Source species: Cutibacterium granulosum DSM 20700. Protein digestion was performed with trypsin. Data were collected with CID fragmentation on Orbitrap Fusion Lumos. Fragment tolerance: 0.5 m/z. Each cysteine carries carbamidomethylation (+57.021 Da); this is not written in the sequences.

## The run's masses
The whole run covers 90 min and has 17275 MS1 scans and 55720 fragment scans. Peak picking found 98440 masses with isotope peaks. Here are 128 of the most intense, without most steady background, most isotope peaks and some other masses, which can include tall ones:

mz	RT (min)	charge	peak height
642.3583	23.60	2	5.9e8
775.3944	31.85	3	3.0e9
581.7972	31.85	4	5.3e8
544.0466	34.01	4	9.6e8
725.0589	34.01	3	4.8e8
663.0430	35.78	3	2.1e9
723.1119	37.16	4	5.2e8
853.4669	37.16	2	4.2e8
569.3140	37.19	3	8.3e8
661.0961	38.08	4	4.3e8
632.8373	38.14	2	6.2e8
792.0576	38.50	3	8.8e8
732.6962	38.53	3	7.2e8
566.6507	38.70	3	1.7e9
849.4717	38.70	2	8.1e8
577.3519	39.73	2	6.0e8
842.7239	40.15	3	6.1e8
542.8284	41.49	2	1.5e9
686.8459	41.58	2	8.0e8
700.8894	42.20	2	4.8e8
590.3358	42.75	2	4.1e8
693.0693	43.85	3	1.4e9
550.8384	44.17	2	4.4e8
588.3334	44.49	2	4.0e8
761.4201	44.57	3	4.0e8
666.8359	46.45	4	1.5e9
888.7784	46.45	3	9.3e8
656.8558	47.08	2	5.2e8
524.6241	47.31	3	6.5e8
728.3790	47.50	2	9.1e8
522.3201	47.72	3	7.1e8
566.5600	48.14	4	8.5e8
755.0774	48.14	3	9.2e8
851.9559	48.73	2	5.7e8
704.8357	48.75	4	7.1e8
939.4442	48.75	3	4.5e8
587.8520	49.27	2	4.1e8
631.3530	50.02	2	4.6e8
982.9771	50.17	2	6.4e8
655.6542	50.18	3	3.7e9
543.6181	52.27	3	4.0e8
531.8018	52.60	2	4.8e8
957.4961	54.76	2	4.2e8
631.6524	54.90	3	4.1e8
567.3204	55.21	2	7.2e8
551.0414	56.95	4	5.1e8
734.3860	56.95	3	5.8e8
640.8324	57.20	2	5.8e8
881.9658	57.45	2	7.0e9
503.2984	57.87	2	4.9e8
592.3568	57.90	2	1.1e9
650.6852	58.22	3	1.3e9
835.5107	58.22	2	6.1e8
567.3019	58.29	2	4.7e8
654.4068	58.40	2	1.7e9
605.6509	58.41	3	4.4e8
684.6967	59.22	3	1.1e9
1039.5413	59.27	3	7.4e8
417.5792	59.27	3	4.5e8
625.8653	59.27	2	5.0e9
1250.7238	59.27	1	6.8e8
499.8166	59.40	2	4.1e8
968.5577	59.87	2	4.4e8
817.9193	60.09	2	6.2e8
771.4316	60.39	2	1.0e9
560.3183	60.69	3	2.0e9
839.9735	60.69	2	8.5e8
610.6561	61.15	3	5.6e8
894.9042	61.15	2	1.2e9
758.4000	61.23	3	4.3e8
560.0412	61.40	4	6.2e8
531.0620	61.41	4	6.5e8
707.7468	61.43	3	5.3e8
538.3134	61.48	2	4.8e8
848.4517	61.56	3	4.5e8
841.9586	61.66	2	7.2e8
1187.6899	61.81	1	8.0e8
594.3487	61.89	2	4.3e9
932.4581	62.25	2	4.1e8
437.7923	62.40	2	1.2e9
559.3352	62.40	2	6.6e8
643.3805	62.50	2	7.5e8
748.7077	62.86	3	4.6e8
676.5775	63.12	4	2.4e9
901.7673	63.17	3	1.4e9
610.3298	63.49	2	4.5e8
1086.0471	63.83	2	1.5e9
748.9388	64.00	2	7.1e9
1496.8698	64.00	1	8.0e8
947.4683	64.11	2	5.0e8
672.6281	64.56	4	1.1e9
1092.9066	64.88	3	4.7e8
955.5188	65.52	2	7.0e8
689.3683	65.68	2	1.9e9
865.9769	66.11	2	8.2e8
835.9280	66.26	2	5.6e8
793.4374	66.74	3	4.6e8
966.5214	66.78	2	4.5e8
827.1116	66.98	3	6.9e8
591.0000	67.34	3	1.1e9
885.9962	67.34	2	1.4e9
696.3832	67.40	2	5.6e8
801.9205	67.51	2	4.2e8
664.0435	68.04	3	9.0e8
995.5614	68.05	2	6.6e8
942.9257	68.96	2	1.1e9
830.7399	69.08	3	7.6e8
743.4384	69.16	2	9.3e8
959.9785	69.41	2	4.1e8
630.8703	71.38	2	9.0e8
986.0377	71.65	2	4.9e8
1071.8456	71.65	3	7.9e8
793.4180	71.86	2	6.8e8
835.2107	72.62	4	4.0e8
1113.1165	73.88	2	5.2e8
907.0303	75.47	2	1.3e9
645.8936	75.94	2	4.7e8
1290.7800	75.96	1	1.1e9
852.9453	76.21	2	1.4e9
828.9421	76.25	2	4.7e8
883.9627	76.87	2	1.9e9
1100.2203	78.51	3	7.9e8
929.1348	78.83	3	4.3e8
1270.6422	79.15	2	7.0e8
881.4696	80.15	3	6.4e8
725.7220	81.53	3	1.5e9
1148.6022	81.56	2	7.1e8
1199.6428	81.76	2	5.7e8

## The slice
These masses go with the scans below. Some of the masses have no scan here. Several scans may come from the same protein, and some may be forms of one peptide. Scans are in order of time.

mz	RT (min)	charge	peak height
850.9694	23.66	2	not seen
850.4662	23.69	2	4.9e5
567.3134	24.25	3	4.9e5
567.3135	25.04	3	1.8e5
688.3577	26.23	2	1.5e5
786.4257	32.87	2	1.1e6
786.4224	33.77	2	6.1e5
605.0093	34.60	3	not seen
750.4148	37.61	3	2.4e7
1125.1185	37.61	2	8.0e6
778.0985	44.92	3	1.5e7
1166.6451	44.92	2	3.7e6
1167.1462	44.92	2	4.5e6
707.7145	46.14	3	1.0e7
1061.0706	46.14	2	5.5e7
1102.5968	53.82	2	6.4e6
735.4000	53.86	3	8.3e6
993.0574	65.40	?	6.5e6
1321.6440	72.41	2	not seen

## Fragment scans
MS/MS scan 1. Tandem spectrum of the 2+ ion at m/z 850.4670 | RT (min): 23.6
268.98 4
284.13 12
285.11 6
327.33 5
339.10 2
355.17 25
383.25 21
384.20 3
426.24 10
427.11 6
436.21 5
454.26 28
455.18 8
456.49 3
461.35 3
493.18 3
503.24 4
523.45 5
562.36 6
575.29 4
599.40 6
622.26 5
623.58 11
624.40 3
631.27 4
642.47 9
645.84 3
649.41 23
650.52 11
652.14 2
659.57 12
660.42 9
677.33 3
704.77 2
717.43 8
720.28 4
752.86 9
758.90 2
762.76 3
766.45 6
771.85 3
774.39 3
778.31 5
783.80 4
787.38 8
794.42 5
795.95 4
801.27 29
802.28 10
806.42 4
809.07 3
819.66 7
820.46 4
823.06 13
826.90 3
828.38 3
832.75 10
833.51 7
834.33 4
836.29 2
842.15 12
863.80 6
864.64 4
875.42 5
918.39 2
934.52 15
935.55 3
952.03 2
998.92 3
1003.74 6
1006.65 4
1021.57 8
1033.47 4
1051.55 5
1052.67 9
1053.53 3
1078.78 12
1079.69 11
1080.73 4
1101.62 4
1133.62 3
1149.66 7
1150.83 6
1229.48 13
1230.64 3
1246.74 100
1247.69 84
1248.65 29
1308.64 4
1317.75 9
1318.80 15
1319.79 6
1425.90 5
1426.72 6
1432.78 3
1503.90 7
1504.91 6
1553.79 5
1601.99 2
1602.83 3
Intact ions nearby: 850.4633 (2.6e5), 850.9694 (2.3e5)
Fragment annotation:
y4	461.35
y5 +T	562.36
y6 +S	649.41
y9 +ATI	934.52
y10 +S	1021.57
y11 +G	1078.78
y12 +A	1149.66
y13 +P	1246.74
y14 +A	1317.75
y14^2	659.57
y15 +D	1432.78
y16 +A	1503.90
y16^2	752.86
y17^2 +P	801.27
b4	383.25
b5 +A	454.26
b7 +PA	622.26
b9 +GS	766.45
b12 +ATI	1051.55
b17	1553.79
b5-18	436.21
b12-18	1033.47
b15-18	1308.64
a4	355.17
a5	426.24
b4 isotope	384.20
b5 isotope	455.18
y6 isotope	650.52
y9 isotope	935.55
y12 isotope	1150.83
y13 isotope	1247.69
y16 isotope	1504.91
Call: VPADAPAGSATISTSVKK
Probability correct: 99%
From: Thioester domain-containing protein (L860_08350, A0A9X5LSJ6)

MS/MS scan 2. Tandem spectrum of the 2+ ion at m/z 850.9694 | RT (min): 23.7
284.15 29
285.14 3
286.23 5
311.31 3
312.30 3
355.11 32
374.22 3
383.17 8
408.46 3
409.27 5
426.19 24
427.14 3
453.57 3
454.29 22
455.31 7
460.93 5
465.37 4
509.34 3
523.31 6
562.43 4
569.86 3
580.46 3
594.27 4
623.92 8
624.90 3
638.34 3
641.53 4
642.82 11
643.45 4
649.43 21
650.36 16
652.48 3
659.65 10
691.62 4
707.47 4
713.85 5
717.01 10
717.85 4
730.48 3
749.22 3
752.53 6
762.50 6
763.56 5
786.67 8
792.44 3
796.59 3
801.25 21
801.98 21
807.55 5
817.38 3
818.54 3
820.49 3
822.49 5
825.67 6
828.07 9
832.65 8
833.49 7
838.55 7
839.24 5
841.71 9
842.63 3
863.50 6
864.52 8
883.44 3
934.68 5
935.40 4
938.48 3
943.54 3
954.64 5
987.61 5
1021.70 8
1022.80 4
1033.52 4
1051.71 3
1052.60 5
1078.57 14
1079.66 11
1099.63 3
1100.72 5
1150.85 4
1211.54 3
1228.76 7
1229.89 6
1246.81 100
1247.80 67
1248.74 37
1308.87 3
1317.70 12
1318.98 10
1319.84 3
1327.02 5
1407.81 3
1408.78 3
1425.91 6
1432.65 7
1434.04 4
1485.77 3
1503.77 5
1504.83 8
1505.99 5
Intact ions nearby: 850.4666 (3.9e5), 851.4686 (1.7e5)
Fragment annotation:
y3 +VKK	374.22
y5 +TS	562.43
y6 +S	649.43
y7 +I	762.50
y8 +T	863.50
y9 +A	934.68
y10 +S	1021.70
y11 +G	1078.57
y13 +PA	1246.81
y14 +A	1317.70
y14^2	659.65
y15^2 +D	717.01
y16 +A	1503.77
y17^2 +P	801.25
b4	383.17
b5 +A	454.29
b11	938.48
b12 +I	1051.71
b16	1425.91
y13-18	1228.76
y16-18	1485.77
b12-18	1033.52
b16-18	1407.81
a4	355.11
a5	426.19
a6	523.31
a7	594.27
prec-18^2	841.71
b5 isotope	455.31
y10 isotope	1022.80
y11 isotope	1079.66
y13-18 isotope	1229.89
y13 isotope	1247.80
Call: VPADAPAGSATISTSVKK picked at isotope +1
Probability correct: 99%
From: Thioester domain-containing protein (L860_08350, A0A9X5LSJ6)

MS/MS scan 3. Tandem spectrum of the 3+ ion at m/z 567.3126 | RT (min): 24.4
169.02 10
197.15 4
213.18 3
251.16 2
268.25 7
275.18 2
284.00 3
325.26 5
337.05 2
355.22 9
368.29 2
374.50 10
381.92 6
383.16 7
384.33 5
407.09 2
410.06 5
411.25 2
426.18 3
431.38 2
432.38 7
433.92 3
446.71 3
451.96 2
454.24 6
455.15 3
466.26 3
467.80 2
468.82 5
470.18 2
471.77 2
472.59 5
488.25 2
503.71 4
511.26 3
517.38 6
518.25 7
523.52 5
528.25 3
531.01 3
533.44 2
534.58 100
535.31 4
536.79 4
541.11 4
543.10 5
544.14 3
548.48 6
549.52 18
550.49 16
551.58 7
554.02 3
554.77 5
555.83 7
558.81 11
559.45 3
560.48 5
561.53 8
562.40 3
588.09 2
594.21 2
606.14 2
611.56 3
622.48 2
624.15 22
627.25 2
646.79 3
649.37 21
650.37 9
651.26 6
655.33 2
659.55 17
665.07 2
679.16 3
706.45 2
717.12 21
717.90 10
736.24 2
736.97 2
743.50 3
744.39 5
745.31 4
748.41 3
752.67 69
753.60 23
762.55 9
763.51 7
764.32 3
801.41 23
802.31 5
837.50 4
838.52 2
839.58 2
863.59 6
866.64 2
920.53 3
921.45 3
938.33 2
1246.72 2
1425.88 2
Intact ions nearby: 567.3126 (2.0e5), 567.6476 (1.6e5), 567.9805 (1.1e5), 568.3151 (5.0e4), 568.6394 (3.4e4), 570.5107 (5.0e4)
The same neutral mass as scan 1, in a different charge state. Recurring here: that scan's b4, b5, b7, y6, y13, y14^2, y16^2 and y17^2.
Fragment annotation:
y2 +KK	275.18
y3 +V	374.50
y6 +STS	649.37
y7 +I	762.55
y8 +T	863.59
y13	1246.72
y13^2	624.15
y14^2 +A	659.55
y15^2 +D	717.12
y16^2 +A	752.67
y17^2 +P	801.41
y17^3	534.58
b2 +VP	197.15
b3 +A	268.25
b4 +D	383.16
b5 +A	454.24
b7 +PA	622.48
b10 +GSA	837.50
b16	1425.88
a2	169.02
a4	355.22
y6 isotope	650.37
b10 isotope	838.52
Call: VPADAPAGSATISTSVKK
Probability correct: 99%
From: Thioester domain-containing protein (L860_08350, A0A9X5LSJ6)

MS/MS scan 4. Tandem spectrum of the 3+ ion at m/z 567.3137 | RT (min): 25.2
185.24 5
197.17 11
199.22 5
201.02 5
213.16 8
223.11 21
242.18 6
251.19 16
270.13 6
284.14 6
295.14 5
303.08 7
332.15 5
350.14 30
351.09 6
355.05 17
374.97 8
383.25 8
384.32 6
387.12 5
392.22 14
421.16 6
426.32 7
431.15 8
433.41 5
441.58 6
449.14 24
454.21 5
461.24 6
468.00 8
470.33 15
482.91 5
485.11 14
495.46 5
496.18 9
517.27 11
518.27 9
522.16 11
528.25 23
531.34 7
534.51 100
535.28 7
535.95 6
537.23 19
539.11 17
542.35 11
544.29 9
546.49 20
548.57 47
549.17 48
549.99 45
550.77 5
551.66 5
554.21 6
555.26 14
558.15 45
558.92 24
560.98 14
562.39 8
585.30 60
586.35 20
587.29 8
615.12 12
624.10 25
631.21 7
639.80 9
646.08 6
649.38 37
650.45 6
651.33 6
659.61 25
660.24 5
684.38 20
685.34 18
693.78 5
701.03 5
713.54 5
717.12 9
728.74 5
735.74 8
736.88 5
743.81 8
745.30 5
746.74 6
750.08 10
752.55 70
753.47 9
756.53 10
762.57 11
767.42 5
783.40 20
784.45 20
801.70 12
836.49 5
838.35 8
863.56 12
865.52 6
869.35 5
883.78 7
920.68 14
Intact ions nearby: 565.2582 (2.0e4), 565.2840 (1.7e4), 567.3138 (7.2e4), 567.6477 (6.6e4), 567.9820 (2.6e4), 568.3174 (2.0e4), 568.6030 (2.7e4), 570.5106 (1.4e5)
Same neutral mass as scan 1, at another charge, but 2 min later. Shared peaks include that scan's b4, b5, y5, y6, y14^2 and y16^2.
Fragment annotation:
y5	562.39
y6 +S	649.38
y7 +I	762.57
y8 +T	863.56
y9^2 +A	468.00
y13^2	624.10
y14^2 +A	659.61
y15^2 +D	717.12
y16^2 +A	752.55
y17^3 +P	534.51
b2 +VP	197.17
b4 +AD	383.25
b5 +A	454.21
y6 isotope	650.45
Call: VPADAPAGSATISTSVKK
Probability correct: 99%
From: Thioester domain-containing protein (L860_08350, A0A9X5LSJ6)

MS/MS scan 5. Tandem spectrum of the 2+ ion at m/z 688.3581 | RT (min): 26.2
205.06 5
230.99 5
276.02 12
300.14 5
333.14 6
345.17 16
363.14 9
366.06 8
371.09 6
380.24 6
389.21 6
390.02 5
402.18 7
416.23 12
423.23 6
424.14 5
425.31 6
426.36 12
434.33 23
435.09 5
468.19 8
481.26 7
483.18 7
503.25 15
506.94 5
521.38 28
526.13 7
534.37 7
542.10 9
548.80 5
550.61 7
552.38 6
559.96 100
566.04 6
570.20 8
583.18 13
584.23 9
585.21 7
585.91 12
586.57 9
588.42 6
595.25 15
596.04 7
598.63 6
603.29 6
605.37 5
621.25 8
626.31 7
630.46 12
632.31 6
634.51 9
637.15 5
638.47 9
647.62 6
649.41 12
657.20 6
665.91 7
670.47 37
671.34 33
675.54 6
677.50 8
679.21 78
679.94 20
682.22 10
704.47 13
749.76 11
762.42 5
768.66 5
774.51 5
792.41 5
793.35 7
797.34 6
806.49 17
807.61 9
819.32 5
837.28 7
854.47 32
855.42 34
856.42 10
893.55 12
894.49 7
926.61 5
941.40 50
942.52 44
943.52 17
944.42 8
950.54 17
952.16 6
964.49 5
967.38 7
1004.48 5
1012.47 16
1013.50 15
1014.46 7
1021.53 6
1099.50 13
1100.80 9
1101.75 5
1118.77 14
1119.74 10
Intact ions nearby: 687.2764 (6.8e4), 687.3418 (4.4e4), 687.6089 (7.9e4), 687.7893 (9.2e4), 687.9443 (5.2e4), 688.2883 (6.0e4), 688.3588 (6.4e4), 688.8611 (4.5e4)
Fragment annotation:
y4	434.33
y5 +S	521.38
y6 +I	634.51
y8 +AT	806.49
y9 +S	893.55
y10 +G	950.54
y11 +A	1021.53
y12 +P	1118.77
y12^2	559.96
b5	426.36
b10	855.42
y4-18	416.23
b7-18	552.38
prec-18^2	679.21
y8 isotope	807.61
b10 isotope	856.42
y9 isotope	894.49
y12 isotope	1119.74
Call: ADAPAGSATISTSVK
Probability correct: 99%
From: Thioester domain-containing protein (L860_08350, A0A9X5LSJ6)

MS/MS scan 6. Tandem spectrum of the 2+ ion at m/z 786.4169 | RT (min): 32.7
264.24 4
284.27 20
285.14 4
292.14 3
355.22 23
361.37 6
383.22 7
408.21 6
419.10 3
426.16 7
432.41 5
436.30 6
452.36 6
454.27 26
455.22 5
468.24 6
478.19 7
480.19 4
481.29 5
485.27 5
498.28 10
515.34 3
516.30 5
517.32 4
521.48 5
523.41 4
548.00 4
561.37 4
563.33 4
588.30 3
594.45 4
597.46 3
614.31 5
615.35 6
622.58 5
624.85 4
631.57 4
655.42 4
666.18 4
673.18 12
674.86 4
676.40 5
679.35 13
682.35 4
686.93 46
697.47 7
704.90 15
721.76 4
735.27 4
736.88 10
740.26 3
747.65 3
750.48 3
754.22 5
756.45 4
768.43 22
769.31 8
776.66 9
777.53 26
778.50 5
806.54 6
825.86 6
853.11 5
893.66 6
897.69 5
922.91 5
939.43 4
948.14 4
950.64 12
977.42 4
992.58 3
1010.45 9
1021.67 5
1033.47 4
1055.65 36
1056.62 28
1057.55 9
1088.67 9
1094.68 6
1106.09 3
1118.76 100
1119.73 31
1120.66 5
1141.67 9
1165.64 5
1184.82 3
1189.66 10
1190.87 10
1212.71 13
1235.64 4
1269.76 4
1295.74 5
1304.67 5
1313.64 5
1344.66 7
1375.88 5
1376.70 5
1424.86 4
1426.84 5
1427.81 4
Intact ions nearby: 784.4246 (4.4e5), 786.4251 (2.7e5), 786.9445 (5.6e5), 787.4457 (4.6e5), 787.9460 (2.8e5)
Relative to scan 3, the neutral mass is about 128.10 Da lighter. The peaks in common include scan 3's b4 and b5. Shifted by that mass, divided by the ion's charge: scan 3's y13 to 1118.76 (y12 here), y17^2 to 736.88 (y16^2 here).
Fragment annotation:
y8	806.54
y10 +GS	950.64
y11 +A	1021.67
y12 +P	1118.76
y13 +A	1189.66
y14 +D	1304.67
y16^2 +PA	736.88
b4	383.22
b5 +A	454.27
b8 +PAG	679.35
b5-18	436.30
b12-18	1033.47
a4	355.22
a6	523.41
a7	594.45
prec-18^2	777.53
b5 isotope	455.22
y12 isotope	1119.73
Call: VPADAPAGSATISTSVK
Probability correct: 99%
From: Thioester domain-containing protein (L860_08350, A0A9X5LSJ6)

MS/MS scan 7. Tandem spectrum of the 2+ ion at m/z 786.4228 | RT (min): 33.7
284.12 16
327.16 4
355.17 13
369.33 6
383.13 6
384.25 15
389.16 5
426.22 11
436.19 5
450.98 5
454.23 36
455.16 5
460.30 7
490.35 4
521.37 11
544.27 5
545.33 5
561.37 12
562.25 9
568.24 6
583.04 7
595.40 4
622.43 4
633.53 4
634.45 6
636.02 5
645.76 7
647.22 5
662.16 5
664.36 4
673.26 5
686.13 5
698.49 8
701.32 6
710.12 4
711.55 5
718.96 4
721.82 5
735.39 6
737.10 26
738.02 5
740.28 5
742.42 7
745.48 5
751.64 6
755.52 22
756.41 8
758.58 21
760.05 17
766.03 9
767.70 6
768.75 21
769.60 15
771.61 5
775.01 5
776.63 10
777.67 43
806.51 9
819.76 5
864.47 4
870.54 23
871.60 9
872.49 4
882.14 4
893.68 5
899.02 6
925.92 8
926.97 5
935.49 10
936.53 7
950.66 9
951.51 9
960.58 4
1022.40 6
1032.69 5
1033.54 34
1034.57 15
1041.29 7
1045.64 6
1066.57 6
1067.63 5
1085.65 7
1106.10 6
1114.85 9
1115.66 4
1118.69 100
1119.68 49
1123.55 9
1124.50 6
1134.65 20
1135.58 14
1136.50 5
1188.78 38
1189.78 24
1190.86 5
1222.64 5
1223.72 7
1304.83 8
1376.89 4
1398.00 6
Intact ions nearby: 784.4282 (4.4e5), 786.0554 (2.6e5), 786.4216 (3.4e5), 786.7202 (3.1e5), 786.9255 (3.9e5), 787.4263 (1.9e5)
The same precursor as scan 6. The peaks in common include scan 6's b4, b5, y8, y10, y12, y14 and y16^2.
Fragment annotation:
y5	521.37
y6 +I	634.45
y7 +T	735.39
y8 +A	806.51
y9 +S	893.68
y10 +G	950.66
y12 +PA	1118.69
y14 +DA	1304.83
y16^2 +PA	737.10
b4	383.13
b5 +A	454.23
b7 +PA	622.43
b5-18	436.19
b12-18	1033.54
a4	355.17
a5	426.22
prec-18^2	777.67
b5 isotope	455.16
b12-18 isotope	1034.57
y12 isotope	1119.68
Call: VPADAPAGSATISTSVK
Probability correct: 99%
From: Thioester domain-containing protein (L860_08350, A0A9X5LSJ6)

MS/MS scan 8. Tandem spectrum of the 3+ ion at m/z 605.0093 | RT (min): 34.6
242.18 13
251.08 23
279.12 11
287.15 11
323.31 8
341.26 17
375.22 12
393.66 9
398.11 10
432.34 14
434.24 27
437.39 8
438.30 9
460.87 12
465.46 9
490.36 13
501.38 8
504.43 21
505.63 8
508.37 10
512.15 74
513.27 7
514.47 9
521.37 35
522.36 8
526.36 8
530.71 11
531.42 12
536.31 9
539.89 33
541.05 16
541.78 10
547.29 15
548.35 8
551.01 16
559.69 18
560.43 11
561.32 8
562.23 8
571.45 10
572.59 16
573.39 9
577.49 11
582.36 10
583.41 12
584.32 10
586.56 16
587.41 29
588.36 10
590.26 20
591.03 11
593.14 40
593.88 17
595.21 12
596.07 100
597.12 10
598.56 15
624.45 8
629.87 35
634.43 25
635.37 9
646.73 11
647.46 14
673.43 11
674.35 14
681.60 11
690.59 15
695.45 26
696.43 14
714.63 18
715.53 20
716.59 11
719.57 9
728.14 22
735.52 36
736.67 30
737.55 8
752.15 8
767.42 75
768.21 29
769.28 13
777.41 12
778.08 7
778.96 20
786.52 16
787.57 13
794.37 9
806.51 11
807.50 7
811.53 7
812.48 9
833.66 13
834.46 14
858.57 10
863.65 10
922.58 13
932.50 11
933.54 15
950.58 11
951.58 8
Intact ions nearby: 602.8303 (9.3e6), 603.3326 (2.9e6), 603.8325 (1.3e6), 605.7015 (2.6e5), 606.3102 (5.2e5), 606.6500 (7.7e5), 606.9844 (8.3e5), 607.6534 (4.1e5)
Against scan 7, the neutral mass is about 241.18 Da heavier. Recurring here: that scan's y5, y6, y7, y8 and y10. Shifted by that mass: scan 7's b4 to 624.45 (b6 here), b5 to 695.45 (b7 here).
Fragment annotation:
y4	434.24
y5 +S	521.37
y6 +I	634.43
y7 +T	735.52
y8 +A	806.51
y10 +GS	950.58
y17^2	786.52
b2 +LK	242.18
b3 +V	341.26
b4 +P	438.30
b6 +AD	624.45
b7 +A	695.45
b9^2 +PA	432.34
b10^2 +G	460.87
b11^2 +S	504.43
b12^2 +A	539.89
b15^2 +TIS	690.59
b3-18	323.31
y5 isotope	522.36
y6 isotope	635.37
b7 isotope	696.43
y8 isotope	807.50
y10 isotope	951.58
Call: LKVPADAPAGSATISTSVK
Probability correct: 99%
From: Thioester domain-containing protein (L860_08350, A0A9X5LSJ6)

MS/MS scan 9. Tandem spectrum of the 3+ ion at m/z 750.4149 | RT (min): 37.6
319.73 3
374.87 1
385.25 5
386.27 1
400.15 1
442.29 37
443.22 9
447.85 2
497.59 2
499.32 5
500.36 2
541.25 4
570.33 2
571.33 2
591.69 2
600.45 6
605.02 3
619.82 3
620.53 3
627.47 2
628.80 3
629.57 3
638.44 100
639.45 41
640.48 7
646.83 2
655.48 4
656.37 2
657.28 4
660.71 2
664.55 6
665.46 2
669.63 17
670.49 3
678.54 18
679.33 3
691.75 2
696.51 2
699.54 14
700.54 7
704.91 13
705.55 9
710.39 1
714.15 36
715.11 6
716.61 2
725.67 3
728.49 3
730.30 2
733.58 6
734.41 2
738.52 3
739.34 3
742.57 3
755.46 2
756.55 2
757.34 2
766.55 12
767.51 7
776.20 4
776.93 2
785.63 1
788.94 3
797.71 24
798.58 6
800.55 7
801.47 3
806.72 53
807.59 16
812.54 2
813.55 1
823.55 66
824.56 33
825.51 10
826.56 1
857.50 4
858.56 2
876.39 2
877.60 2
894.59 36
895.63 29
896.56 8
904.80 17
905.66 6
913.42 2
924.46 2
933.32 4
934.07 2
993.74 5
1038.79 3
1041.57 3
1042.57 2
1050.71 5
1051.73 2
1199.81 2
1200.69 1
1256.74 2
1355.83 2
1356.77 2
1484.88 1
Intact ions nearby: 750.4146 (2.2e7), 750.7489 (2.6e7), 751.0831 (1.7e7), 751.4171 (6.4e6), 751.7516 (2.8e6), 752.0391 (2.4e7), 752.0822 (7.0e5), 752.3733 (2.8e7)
Fragment annotation:
y3 +PIR	385.25
y4 +G	442.29
y6 +PV	638.44
y6^2	319.73
y7 +Q	766.55
y8 +G	823.55
y9 +A	894.59
y10 +V	993.74
y11 +G	1050.71
y13^2 +GT	605.02
y16^2 +GPS	725.67
y17^2 +T	776.20
b5	499.32
b6 +T	600.45
b7 +V	699.54
b8 +T	800.55
b9 +G	857.50
b11 +PS	1041.57
b14 +GTG	1256.74
b14^2	628.80
b15^2 +V	678.54
b16^2 +A	714.15
b17^2 +G	742.57
b18^2 +Q	806.72
b20^2 +PV	904.80
y9-17	877.60
b15-18^2	669.63
b16-18^2	704.91
b18-18^2	797.71
y3 isotope	386.27
y4 isotope	443.22
b5 isotope	500.36
y6 isotope	639.45
b7 isotope	700.54
y7 isotope	767.51
b8 isotope	801.47
y8 isotope	824.56
b9 isotope	858.56
b11 isotope	1042.57
y11 isotope	1051.73
Call: KAAEVTVTGPSGTGVAGQPVGPIR
Probability correct: 99%
From: Thioester domain-containing protein (L860_08350, A0A9X5LSJ6)

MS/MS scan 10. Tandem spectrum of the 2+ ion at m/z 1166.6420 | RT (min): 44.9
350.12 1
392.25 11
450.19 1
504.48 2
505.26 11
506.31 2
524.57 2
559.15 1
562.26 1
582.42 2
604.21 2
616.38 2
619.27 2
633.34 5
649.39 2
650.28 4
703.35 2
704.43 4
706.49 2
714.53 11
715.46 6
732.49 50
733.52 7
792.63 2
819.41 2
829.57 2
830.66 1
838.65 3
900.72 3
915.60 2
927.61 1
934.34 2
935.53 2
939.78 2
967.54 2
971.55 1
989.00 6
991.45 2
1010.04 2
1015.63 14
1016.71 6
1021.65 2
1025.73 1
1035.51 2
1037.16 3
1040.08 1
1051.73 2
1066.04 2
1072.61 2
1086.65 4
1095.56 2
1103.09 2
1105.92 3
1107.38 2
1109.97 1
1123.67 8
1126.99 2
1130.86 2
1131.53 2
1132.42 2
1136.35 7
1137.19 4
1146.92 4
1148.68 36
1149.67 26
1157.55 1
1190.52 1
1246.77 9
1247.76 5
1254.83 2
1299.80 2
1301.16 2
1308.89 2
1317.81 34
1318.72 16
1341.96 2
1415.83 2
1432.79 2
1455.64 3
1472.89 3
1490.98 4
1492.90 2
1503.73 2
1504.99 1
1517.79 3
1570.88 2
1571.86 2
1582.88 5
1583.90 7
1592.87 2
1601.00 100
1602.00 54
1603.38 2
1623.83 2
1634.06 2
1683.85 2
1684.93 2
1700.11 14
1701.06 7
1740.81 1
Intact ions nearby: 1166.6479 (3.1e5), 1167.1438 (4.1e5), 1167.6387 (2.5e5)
Against scan 1, this peptide measures about 632.35 Da heavier. The peaks in common include that scan's y6, y10, y12, y13, y14, y15 and y16. Shifted by that mass: that scan's b4 to 1015.63 (b9 here), b5 to 1086.65 (b10 here), b12 to 1683.85 (b17 here).
Fragment annotation:
y6	649.39
y10	1021.65
y12 +AG	1149.67
y13 +P	1246.77
y14 +A	1317.81
y15 +D	1432.79
y16 +A	1503.73
y17 +P	1601.00
y18 +V	1700.11
b3 +DLY	392.25
b4 +L	505.26
b5 +K	633.34
b6 +V	732.49
b7 +P	829.57
b8 +A	900.72
b9 +D	1015.63
b10 +A	1086.65
b16	1570.88
b17 +I	1683.85
y17-18	1582.88
y17-17	1583.90
b6-18	714.53
a6	704.43
b4 isotope	506.31
b6 isotope	733.52
b7 isotope	830.66
b9 isotope	1016.71
y13 isotope	1247.76
y14 isotope	1318.72
b16 isotope	1571.86
y17 isotope	1602.00
b17 isotope	1684.93
y18 isotope	1701.06
Call: DLYLKVPADAPAGSATISTSVKK
Probability correct: 99%
From: Thioester domain-containing protein (L860_08350, A0A9X5LSJ6)

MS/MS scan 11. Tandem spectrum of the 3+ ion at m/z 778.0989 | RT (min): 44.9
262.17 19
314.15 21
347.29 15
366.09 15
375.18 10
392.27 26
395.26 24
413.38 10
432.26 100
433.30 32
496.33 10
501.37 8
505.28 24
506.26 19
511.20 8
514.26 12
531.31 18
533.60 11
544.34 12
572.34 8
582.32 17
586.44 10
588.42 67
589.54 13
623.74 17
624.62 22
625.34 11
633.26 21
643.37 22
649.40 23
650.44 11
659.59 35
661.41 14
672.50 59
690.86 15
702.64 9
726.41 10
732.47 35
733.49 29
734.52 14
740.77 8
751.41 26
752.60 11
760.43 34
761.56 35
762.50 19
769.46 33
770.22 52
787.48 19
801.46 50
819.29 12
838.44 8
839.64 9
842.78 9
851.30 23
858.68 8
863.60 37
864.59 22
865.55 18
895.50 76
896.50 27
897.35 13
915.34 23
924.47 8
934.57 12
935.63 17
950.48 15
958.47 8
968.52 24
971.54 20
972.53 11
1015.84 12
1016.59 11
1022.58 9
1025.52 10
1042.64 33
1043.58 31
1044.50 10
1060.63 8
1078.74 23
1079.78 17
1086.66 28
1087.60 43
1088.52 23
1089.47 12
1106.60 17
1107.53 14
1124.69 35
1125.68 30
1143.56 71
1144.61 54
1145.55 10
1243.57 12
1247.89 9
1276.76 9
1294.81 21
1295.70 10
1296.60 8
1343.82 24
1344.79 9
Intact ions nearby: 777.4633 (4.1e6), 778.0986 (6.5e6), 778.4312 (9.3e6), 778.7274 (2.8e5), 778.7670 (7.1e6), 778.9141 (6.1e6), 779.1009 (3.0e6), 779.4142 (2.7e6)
Same neutral mass as scan 10, in a different charge state and at about the same time. Shared peaks include that scan's b3, b4, b6, b10 and y6.
Fragment annotation:
y6	649.40
y8 +TI	863.60
y8^2	432.26
y9 +A	934.57
y10^2 +S	511.20
y11 +G	1078.74
y14^2 +APA	659.59
b3 +DLY	392.27
b4 +L	505.28
b6 +KV	732.47
b10	1086.66
b17^2	842.78
y6 isotope	650.44
y8 isotope	864.59
y11 isotope	1079.78
Call: DLYLKVPADAPAGSATISTSVKK
Probability correct: 99%
From: Thioester domain-containing protein (L860_08350, A0A9X5LSJ6)

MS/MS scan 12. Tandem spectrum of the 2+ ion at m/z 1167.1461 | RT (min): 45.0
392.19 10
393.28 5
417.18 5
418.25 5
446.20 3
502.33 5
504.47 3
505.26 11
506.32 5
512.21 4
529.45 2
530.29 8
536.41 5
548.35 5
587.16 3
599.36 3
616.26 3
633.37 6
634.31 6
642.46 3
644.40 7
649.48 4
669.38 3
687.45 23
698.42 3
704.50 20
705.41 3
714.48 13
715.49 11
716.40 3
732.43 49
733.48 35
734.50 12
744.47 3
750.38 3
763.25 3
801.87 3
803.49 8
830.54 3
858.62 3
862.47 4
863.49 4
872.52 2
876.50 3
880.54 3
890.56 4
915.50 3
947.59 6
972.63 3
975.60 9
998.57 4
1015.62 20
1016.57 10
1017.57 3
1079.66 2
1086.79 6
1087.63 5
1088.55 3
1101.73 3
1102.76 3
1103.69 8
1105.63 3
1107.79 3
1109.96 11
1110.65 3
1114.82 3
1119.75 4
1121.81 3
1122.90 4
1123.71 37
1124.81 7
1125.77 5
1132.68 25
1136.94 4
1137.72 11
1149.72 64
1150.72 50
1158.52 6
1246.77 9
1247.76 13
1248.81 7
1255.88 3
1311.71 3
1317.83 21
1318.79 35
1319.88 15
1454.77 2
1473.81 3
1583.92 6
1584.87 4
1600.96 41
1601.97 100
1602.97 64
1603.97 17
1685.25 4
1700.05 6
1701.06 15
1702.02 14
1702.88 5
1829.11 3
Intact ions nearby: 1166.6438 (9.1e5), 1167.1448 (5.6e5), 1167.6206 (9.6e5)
Fragment annotation:
y6	649.48
y12	1149.72
y13 +P	1246.77
y14 +A	1317.83
y17 +PAD	1600.96
y18 +V	1700.05
b3 +DLY	392.19
b4 +L	505.26
b5 +K	633.37
b6 +V	732.43
b9 +PAD	1015.62
b10 +A	1086.79
b13 +PAG	1311.71
y12-17	1132.68
y17-17	1583.92
b6-18	714.48
b9-17	998.57
a6	704.50
a8	872.52
b9 isotope	1016.57
y12 isotope	1150.72
y17-17 isotope	1584.87
Call: DLYLKVPADAPAGSATISTSVKK picked at isotope +1
Probability correct: 99%
From: Thioester domain-containing protein (L860_08350, A0A9X5LSJ6)

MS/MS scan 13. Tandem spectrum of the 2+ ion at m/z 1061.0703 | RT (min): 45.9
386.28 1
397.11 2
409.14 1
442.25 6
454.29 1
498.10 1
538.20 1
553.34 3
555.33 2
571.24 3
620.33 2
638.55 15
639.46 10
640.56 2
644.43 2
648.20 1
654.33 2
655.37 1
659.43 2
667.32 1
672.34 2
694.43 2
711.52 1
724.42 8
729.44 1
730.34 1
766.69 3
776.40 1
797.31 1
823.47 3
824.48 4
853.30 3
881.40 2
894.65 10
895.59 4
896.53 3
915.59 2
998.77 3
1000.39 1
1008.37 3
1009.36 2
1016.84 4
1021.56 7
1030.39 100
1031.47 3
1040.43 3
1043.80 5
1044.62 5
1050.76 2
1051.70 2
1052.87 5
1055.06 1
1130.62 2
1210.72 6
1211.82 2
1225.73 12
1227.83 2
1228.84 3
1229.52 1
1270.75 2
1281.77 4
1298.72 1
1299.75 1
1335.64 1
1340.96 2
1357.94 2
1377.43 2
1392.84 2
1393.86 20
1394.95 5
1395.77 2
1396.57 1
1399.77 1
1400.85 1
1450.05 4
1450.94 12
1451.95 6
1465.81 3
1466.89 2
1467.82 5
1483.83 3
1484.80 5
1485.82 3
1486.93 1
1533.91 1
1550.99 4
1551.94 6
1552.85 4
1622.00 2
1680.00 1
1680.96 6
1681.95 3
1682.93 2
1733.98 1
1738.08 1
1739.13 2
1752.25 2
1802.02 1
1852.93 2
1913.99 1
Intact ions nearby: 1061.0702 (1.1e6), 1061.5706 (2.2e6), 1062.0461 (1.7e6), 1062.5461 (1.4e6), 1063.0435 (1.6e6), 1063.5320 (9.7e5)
Relative to scan 9, this peptide measures about 128.10 Da lighter. Shared peaks include that scan's y4, y6, y7, y8, y9 and y11.
Fragment annotation:
y4	442.25
y6 +PV	638.55
y7 +Q	766.69
y8 +G	823.47
y9 +A	894.65
y11 +GV	1050.76
y15	1392.84
y16 +G	1450.05
y17 +T	1550.99
b14	1227.83
b17 +AGQ	1483.83
b19 +PV	1680.00
b6-18	553.34
b14-17	1210.72
b15-17	1281.77
b17-18	1465.81
y11 isotope	1051.70
b14-17 isotope	1211.82
Call: AAEVTVTGPSGTGVAGQPVGPIR
Probability correct: 90%
From: Thioester domain-containing protein (L860_08350, A0A9X5LSJ6)

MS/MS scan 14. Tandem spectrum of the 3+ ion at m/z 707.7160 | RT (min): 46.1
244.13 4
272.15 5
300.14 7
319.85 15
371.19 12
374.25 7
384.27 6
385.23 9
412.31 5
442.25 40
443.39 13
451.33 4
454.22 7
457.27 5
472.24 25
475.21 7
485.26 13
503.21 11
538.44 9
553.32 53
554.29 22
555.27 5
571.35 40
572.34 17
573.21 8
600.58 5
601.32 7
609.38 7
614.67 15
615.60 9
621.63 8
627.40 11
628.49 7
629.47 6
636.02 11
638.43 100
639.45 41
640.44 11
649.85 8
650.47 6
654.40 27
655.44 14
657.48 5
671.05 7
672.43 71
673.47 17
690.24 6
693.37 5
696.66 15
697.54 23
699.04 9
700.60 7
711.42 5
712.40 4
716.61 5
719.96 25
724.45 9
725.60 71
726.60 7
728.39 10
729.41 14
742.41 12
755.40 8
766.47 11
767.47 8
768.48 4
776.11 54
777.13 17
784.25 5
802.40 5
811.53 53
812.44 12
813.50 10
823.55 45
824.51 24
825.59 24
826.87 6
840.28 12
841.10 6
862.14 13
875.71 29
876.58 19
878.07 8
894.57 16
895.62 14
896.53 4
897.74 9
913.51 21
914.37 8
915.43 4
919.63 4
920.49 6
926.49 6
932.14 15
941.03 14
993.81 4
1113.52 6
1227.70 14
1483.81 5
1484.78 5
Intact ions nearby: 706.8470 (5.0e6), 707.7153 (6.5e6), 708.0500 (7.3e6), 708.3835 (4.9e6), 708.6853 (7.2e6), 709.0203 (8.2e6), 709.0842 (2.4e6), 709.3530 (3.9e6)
The same neutral mass as scan 13, in a different charge state and at about the same time. Recurring here: scan 13's b14, b17, y4, y6, y7, y8 and y9.
Fragment annotation:
y3 +PIR	385.23
y4 +G	442.25
y6 +PV	638.43
y6^2	319.85
y7 +Q	766.47
y8 +G	823.55
y8^2	412.31
y9 +A	894.57
y16^2	725.60
y17^2 +T	776.11
y18^2 +V	825.59
b3 +AAE	272.15
b4 +V	371.19
b5 +T	472.24
b6 +V	571.35
b7 +T	672.43
b8 +G	729.41
b10 +PS	913.51
b14	1227.70
b14^2	614.67
b15^2 +A	649.85
b17 +GQ	1483.81
b17^2	742.41
b5-18	454.22
b6-18	553.32
b7-18	654.40
b8-18	711.42
a3	244.13
y4 isotope	443.39
b6-18 isotope	554.29
b6 isotope	572.34
y6 isotope	639.45
b7-18 isotope	655.44
b7 isotope	673.47
y8 isotope	824.51
b10 isotope	914.37
b17 isotope	1484.78
Call: AAEVTVTGPSGTGVAGQPVGPIR
Probability correct: 99%
From: Thioester domain-containing protein (L860_08350, A0A9X5LSJ6)

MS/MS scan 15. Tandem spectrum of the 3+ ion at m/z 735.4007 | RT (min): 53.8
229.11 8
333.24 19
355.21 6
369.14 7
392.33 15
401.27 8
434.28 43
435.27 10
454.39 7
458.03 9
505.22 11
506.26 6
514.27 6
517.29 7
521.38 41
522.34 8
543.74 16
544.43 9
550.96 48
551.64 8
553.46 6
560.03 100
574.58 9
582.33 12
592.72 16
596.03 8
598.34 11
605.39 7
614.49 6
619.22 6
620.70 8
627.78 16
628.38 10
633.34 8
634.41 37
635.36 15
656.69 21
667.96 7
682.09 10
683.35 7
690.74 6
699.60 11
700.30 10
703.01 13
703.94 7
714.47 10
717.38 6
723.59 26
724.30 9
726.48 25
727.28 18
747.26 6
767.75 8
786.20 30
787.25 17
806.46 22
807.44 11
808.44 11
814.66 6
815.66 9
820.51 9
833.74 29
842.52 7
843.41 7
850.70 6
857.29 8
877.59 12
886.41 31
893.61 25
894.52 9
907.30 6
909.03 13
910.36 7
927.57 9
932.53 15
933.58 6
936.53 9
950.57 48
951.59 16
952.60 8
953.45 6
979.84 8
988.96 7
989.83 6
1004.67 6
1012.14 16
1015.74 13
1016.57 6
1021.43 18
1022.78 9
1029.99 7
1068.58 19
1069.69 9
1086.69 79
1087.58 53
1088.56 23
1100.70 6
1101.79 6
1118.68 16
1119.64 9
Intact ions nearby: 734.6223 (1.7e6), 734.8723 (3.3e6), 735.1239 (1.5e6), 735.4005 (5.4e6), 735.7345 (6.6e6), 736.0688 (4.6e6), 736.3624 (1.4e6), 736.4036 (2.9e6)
Relative to scan 10, the neutral mass is about 128.09 Da lighter. The peaks in common include that scan's b3, b4, b5 and b10. Moved by the same mass: that scan's y6 to 521.38 (y5 here), y10 to 893.61 (y9 here), y13 to 1118.68 (y12 here).
Fragment annotation:
y3 +SVK	333.24
y4 +T	434.28
y5 +S	521.38
y6 +I	634.41
y8 +AT	806.46
y9 +S	893.61
y10 +G	950.57
y12 +PA	1118.68
y12^2	560.03
y18^2	850.70
b2 +DL	229.11
b3 +Y	392.33
b4 +L	505.22
b5 +K	633.34
b10	1086.69
b12^2 +PA	627.78
b13^2 +G	656.69
b17^2	842.52
b18^2 +S	886.41
b19^2 +T	936.53
y10-18	932.53
y12-18^2	550.96
b6-18	714.47
b10-18	1068.58
b15-18^2	726.48
b19-18^2	927.57
y4 isotope	435.27
y5 isotope	522.34
y6 isotope	635.36
y8 isotope	807.44
y9 isotope	894.52
y10 isotope	951.59
b10-18 isotope	1069.69
b10 isotope	1087.58
y12 isotope	1119.64
Call: DLYLKVPADAPAGSATISTSVK
Probability correct: 99%
From: Thioester domain-containing protein (L860_08350, A0A9X5LSJ6)

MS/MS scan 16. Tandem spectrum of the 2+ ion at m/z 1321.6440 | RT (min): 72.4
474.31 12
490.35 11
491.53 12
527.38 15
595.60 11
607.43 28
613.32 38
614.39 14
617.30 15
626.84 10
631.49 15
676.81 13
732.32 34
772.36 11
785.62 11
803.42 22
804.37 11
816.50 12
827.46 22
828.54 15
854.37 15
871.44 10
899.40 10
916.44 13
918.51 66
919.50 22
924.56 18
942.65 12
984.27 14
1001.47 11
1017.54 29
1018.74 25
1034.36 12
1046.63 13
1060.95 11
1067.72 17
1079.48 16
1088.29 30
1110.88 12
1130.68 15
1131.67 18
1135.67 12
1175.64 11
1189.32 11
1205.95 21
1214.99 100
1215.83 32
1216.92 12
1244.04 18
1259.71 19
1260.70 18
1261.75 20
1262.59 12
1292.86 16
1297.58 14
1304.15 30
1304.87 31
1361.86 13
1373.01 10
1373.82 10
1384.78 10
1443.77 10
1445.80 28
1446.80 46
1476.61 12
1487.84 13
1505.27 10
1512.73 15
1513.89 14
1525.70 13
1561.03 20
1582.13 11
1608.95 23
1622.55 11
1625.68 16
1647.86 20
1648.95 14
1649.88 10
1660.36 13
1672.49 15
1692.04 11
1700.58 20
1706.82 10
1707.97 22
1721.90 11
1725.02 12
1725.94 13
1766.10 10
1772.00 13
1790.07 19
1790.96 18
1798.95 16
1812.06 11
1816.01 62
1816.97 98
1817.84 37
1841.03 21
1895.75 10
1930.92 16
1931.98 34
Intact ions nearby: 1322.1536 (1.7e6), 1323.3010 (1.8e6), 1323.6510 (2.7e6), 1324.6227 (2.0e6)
Fragment annotation:
y6	617.30
y7 +D	732.32
y8 +A	803.42
y9 +D	918.51
y10 +V	1017.54
y11 +I	1130.68
y12 +E	1259.71
y13 +W	1445.80
y15 +SD	1647.86
y17 +PA	1816.01
y18 +D	1930.92
y23^2	1214.99
b8	827.46
b9 +P	924.56
b14	1512.73
b16 +IV	1725.02
b6-18	607.43
y8 isotope	804.37
y9 isotope	919.50
y12 isotope	1260.70
b14 isotope	1513.89
y15 isotope	1648.95
b16 isotope	1725.94
Call: TLPLTVSDPASDWEIVDADGNAIDK
Probability correct: 99%
From: Thioester domain-containing protein (L860_08350, A0A9X5LSJ6)

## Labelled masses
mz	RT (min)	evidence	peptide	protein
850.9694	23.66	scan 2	VPADAPAGSATISTSVKK picked at isotope +1	Thioester domain-containing protein (A0A9X5LSJ6)
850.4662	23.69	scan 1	VPADAPAGSATISTSVKK	Thioester domain-containing protein (A0A9X5LSJ6)
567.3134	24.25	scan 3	VPADAPAGSATISTSVKK	Thioester domain-containing protein (A0A9X5LSJ6)
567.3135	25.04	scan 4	VPADAPAGSATISTSVKK	Thioester domain-containing protein (A0A9X5LSJ6)
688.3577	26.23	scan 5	ADAPAGSATISTSVK	Thioester domain-containing protein (A0A9X5LSJ6)
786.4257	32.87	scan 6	VPADAPAGSATISTSVK	Thioester domain-containing protein (A0A9X5LSJ6)
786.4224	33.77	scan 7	VPADAPAGSATISTSVK	Thioester domain-containing protein (A0A9X5LSJ6)
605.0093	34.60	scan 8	LKVPADAPAGSATISTSVK	Thioester domain-containing protein (A0A9X5LSJ6)
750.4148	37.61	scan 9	KAAEVTVTGPSGTGVAGQPVGPIR	Thioester domain-containing protein (A0A9X5LSJ6)
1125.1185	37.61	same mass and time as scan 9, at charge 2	KAAEVTVTGPSGTGVAGQPVGPIR	Thioester domain-containing protein (A0A9X5LSJ6)
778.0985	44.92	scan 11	DLYLKVPADAPAGSATISTSVKK	Thioester domain-containing protein (A0A9X5LSJ6)
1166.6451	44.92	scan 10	DLYLKVPADAPAGSATISTSVKK	Thioester domain-containing protein (A0A9X5LSJ6)
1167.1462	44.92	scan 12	DLYLKVPADAPAGSATISTSVKK picked at isotope +1	Thioester domain-containing protein (A0A9X5LSJ6)
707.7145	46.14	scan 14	AAEVTVTGPSGTGVAGQPVGPIR	Thioester domain-containing protein (A0A9X5LSJ6)
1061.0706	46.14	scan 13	AAEVTVTGPSGTGVAGQPVGPIR	Thioester domain-containing protein (A0A9X5LSJ6)
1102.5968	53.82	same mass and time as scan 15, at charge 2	DLYLKVPADAPAGSATISTSVK	Thioester domain-containing protein (A0A9X5LSJ6)
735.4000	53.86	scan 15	DLYLKVPADAPAGSATISTSVK	Thioester domain-containing protein (A0A9X5LSJ6)
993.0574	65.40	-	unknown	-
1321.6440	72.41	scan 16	TLPLTVSDPASDWEIVDADGNAIDK	Thioester domain-containing protein (A0A9X5LSJ6)

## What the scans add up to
- Scans 1, 2, 3, 4, 5, 6, 7, 8, 9, 10, 11, 12, 13, 14, 15 and 16: 9 peptides of Thioester domain-containing protein (L860_08350, A0A9X5LSJ6). These scans cover residues 243-266, 273-297 and 305-327 of its 417 residues.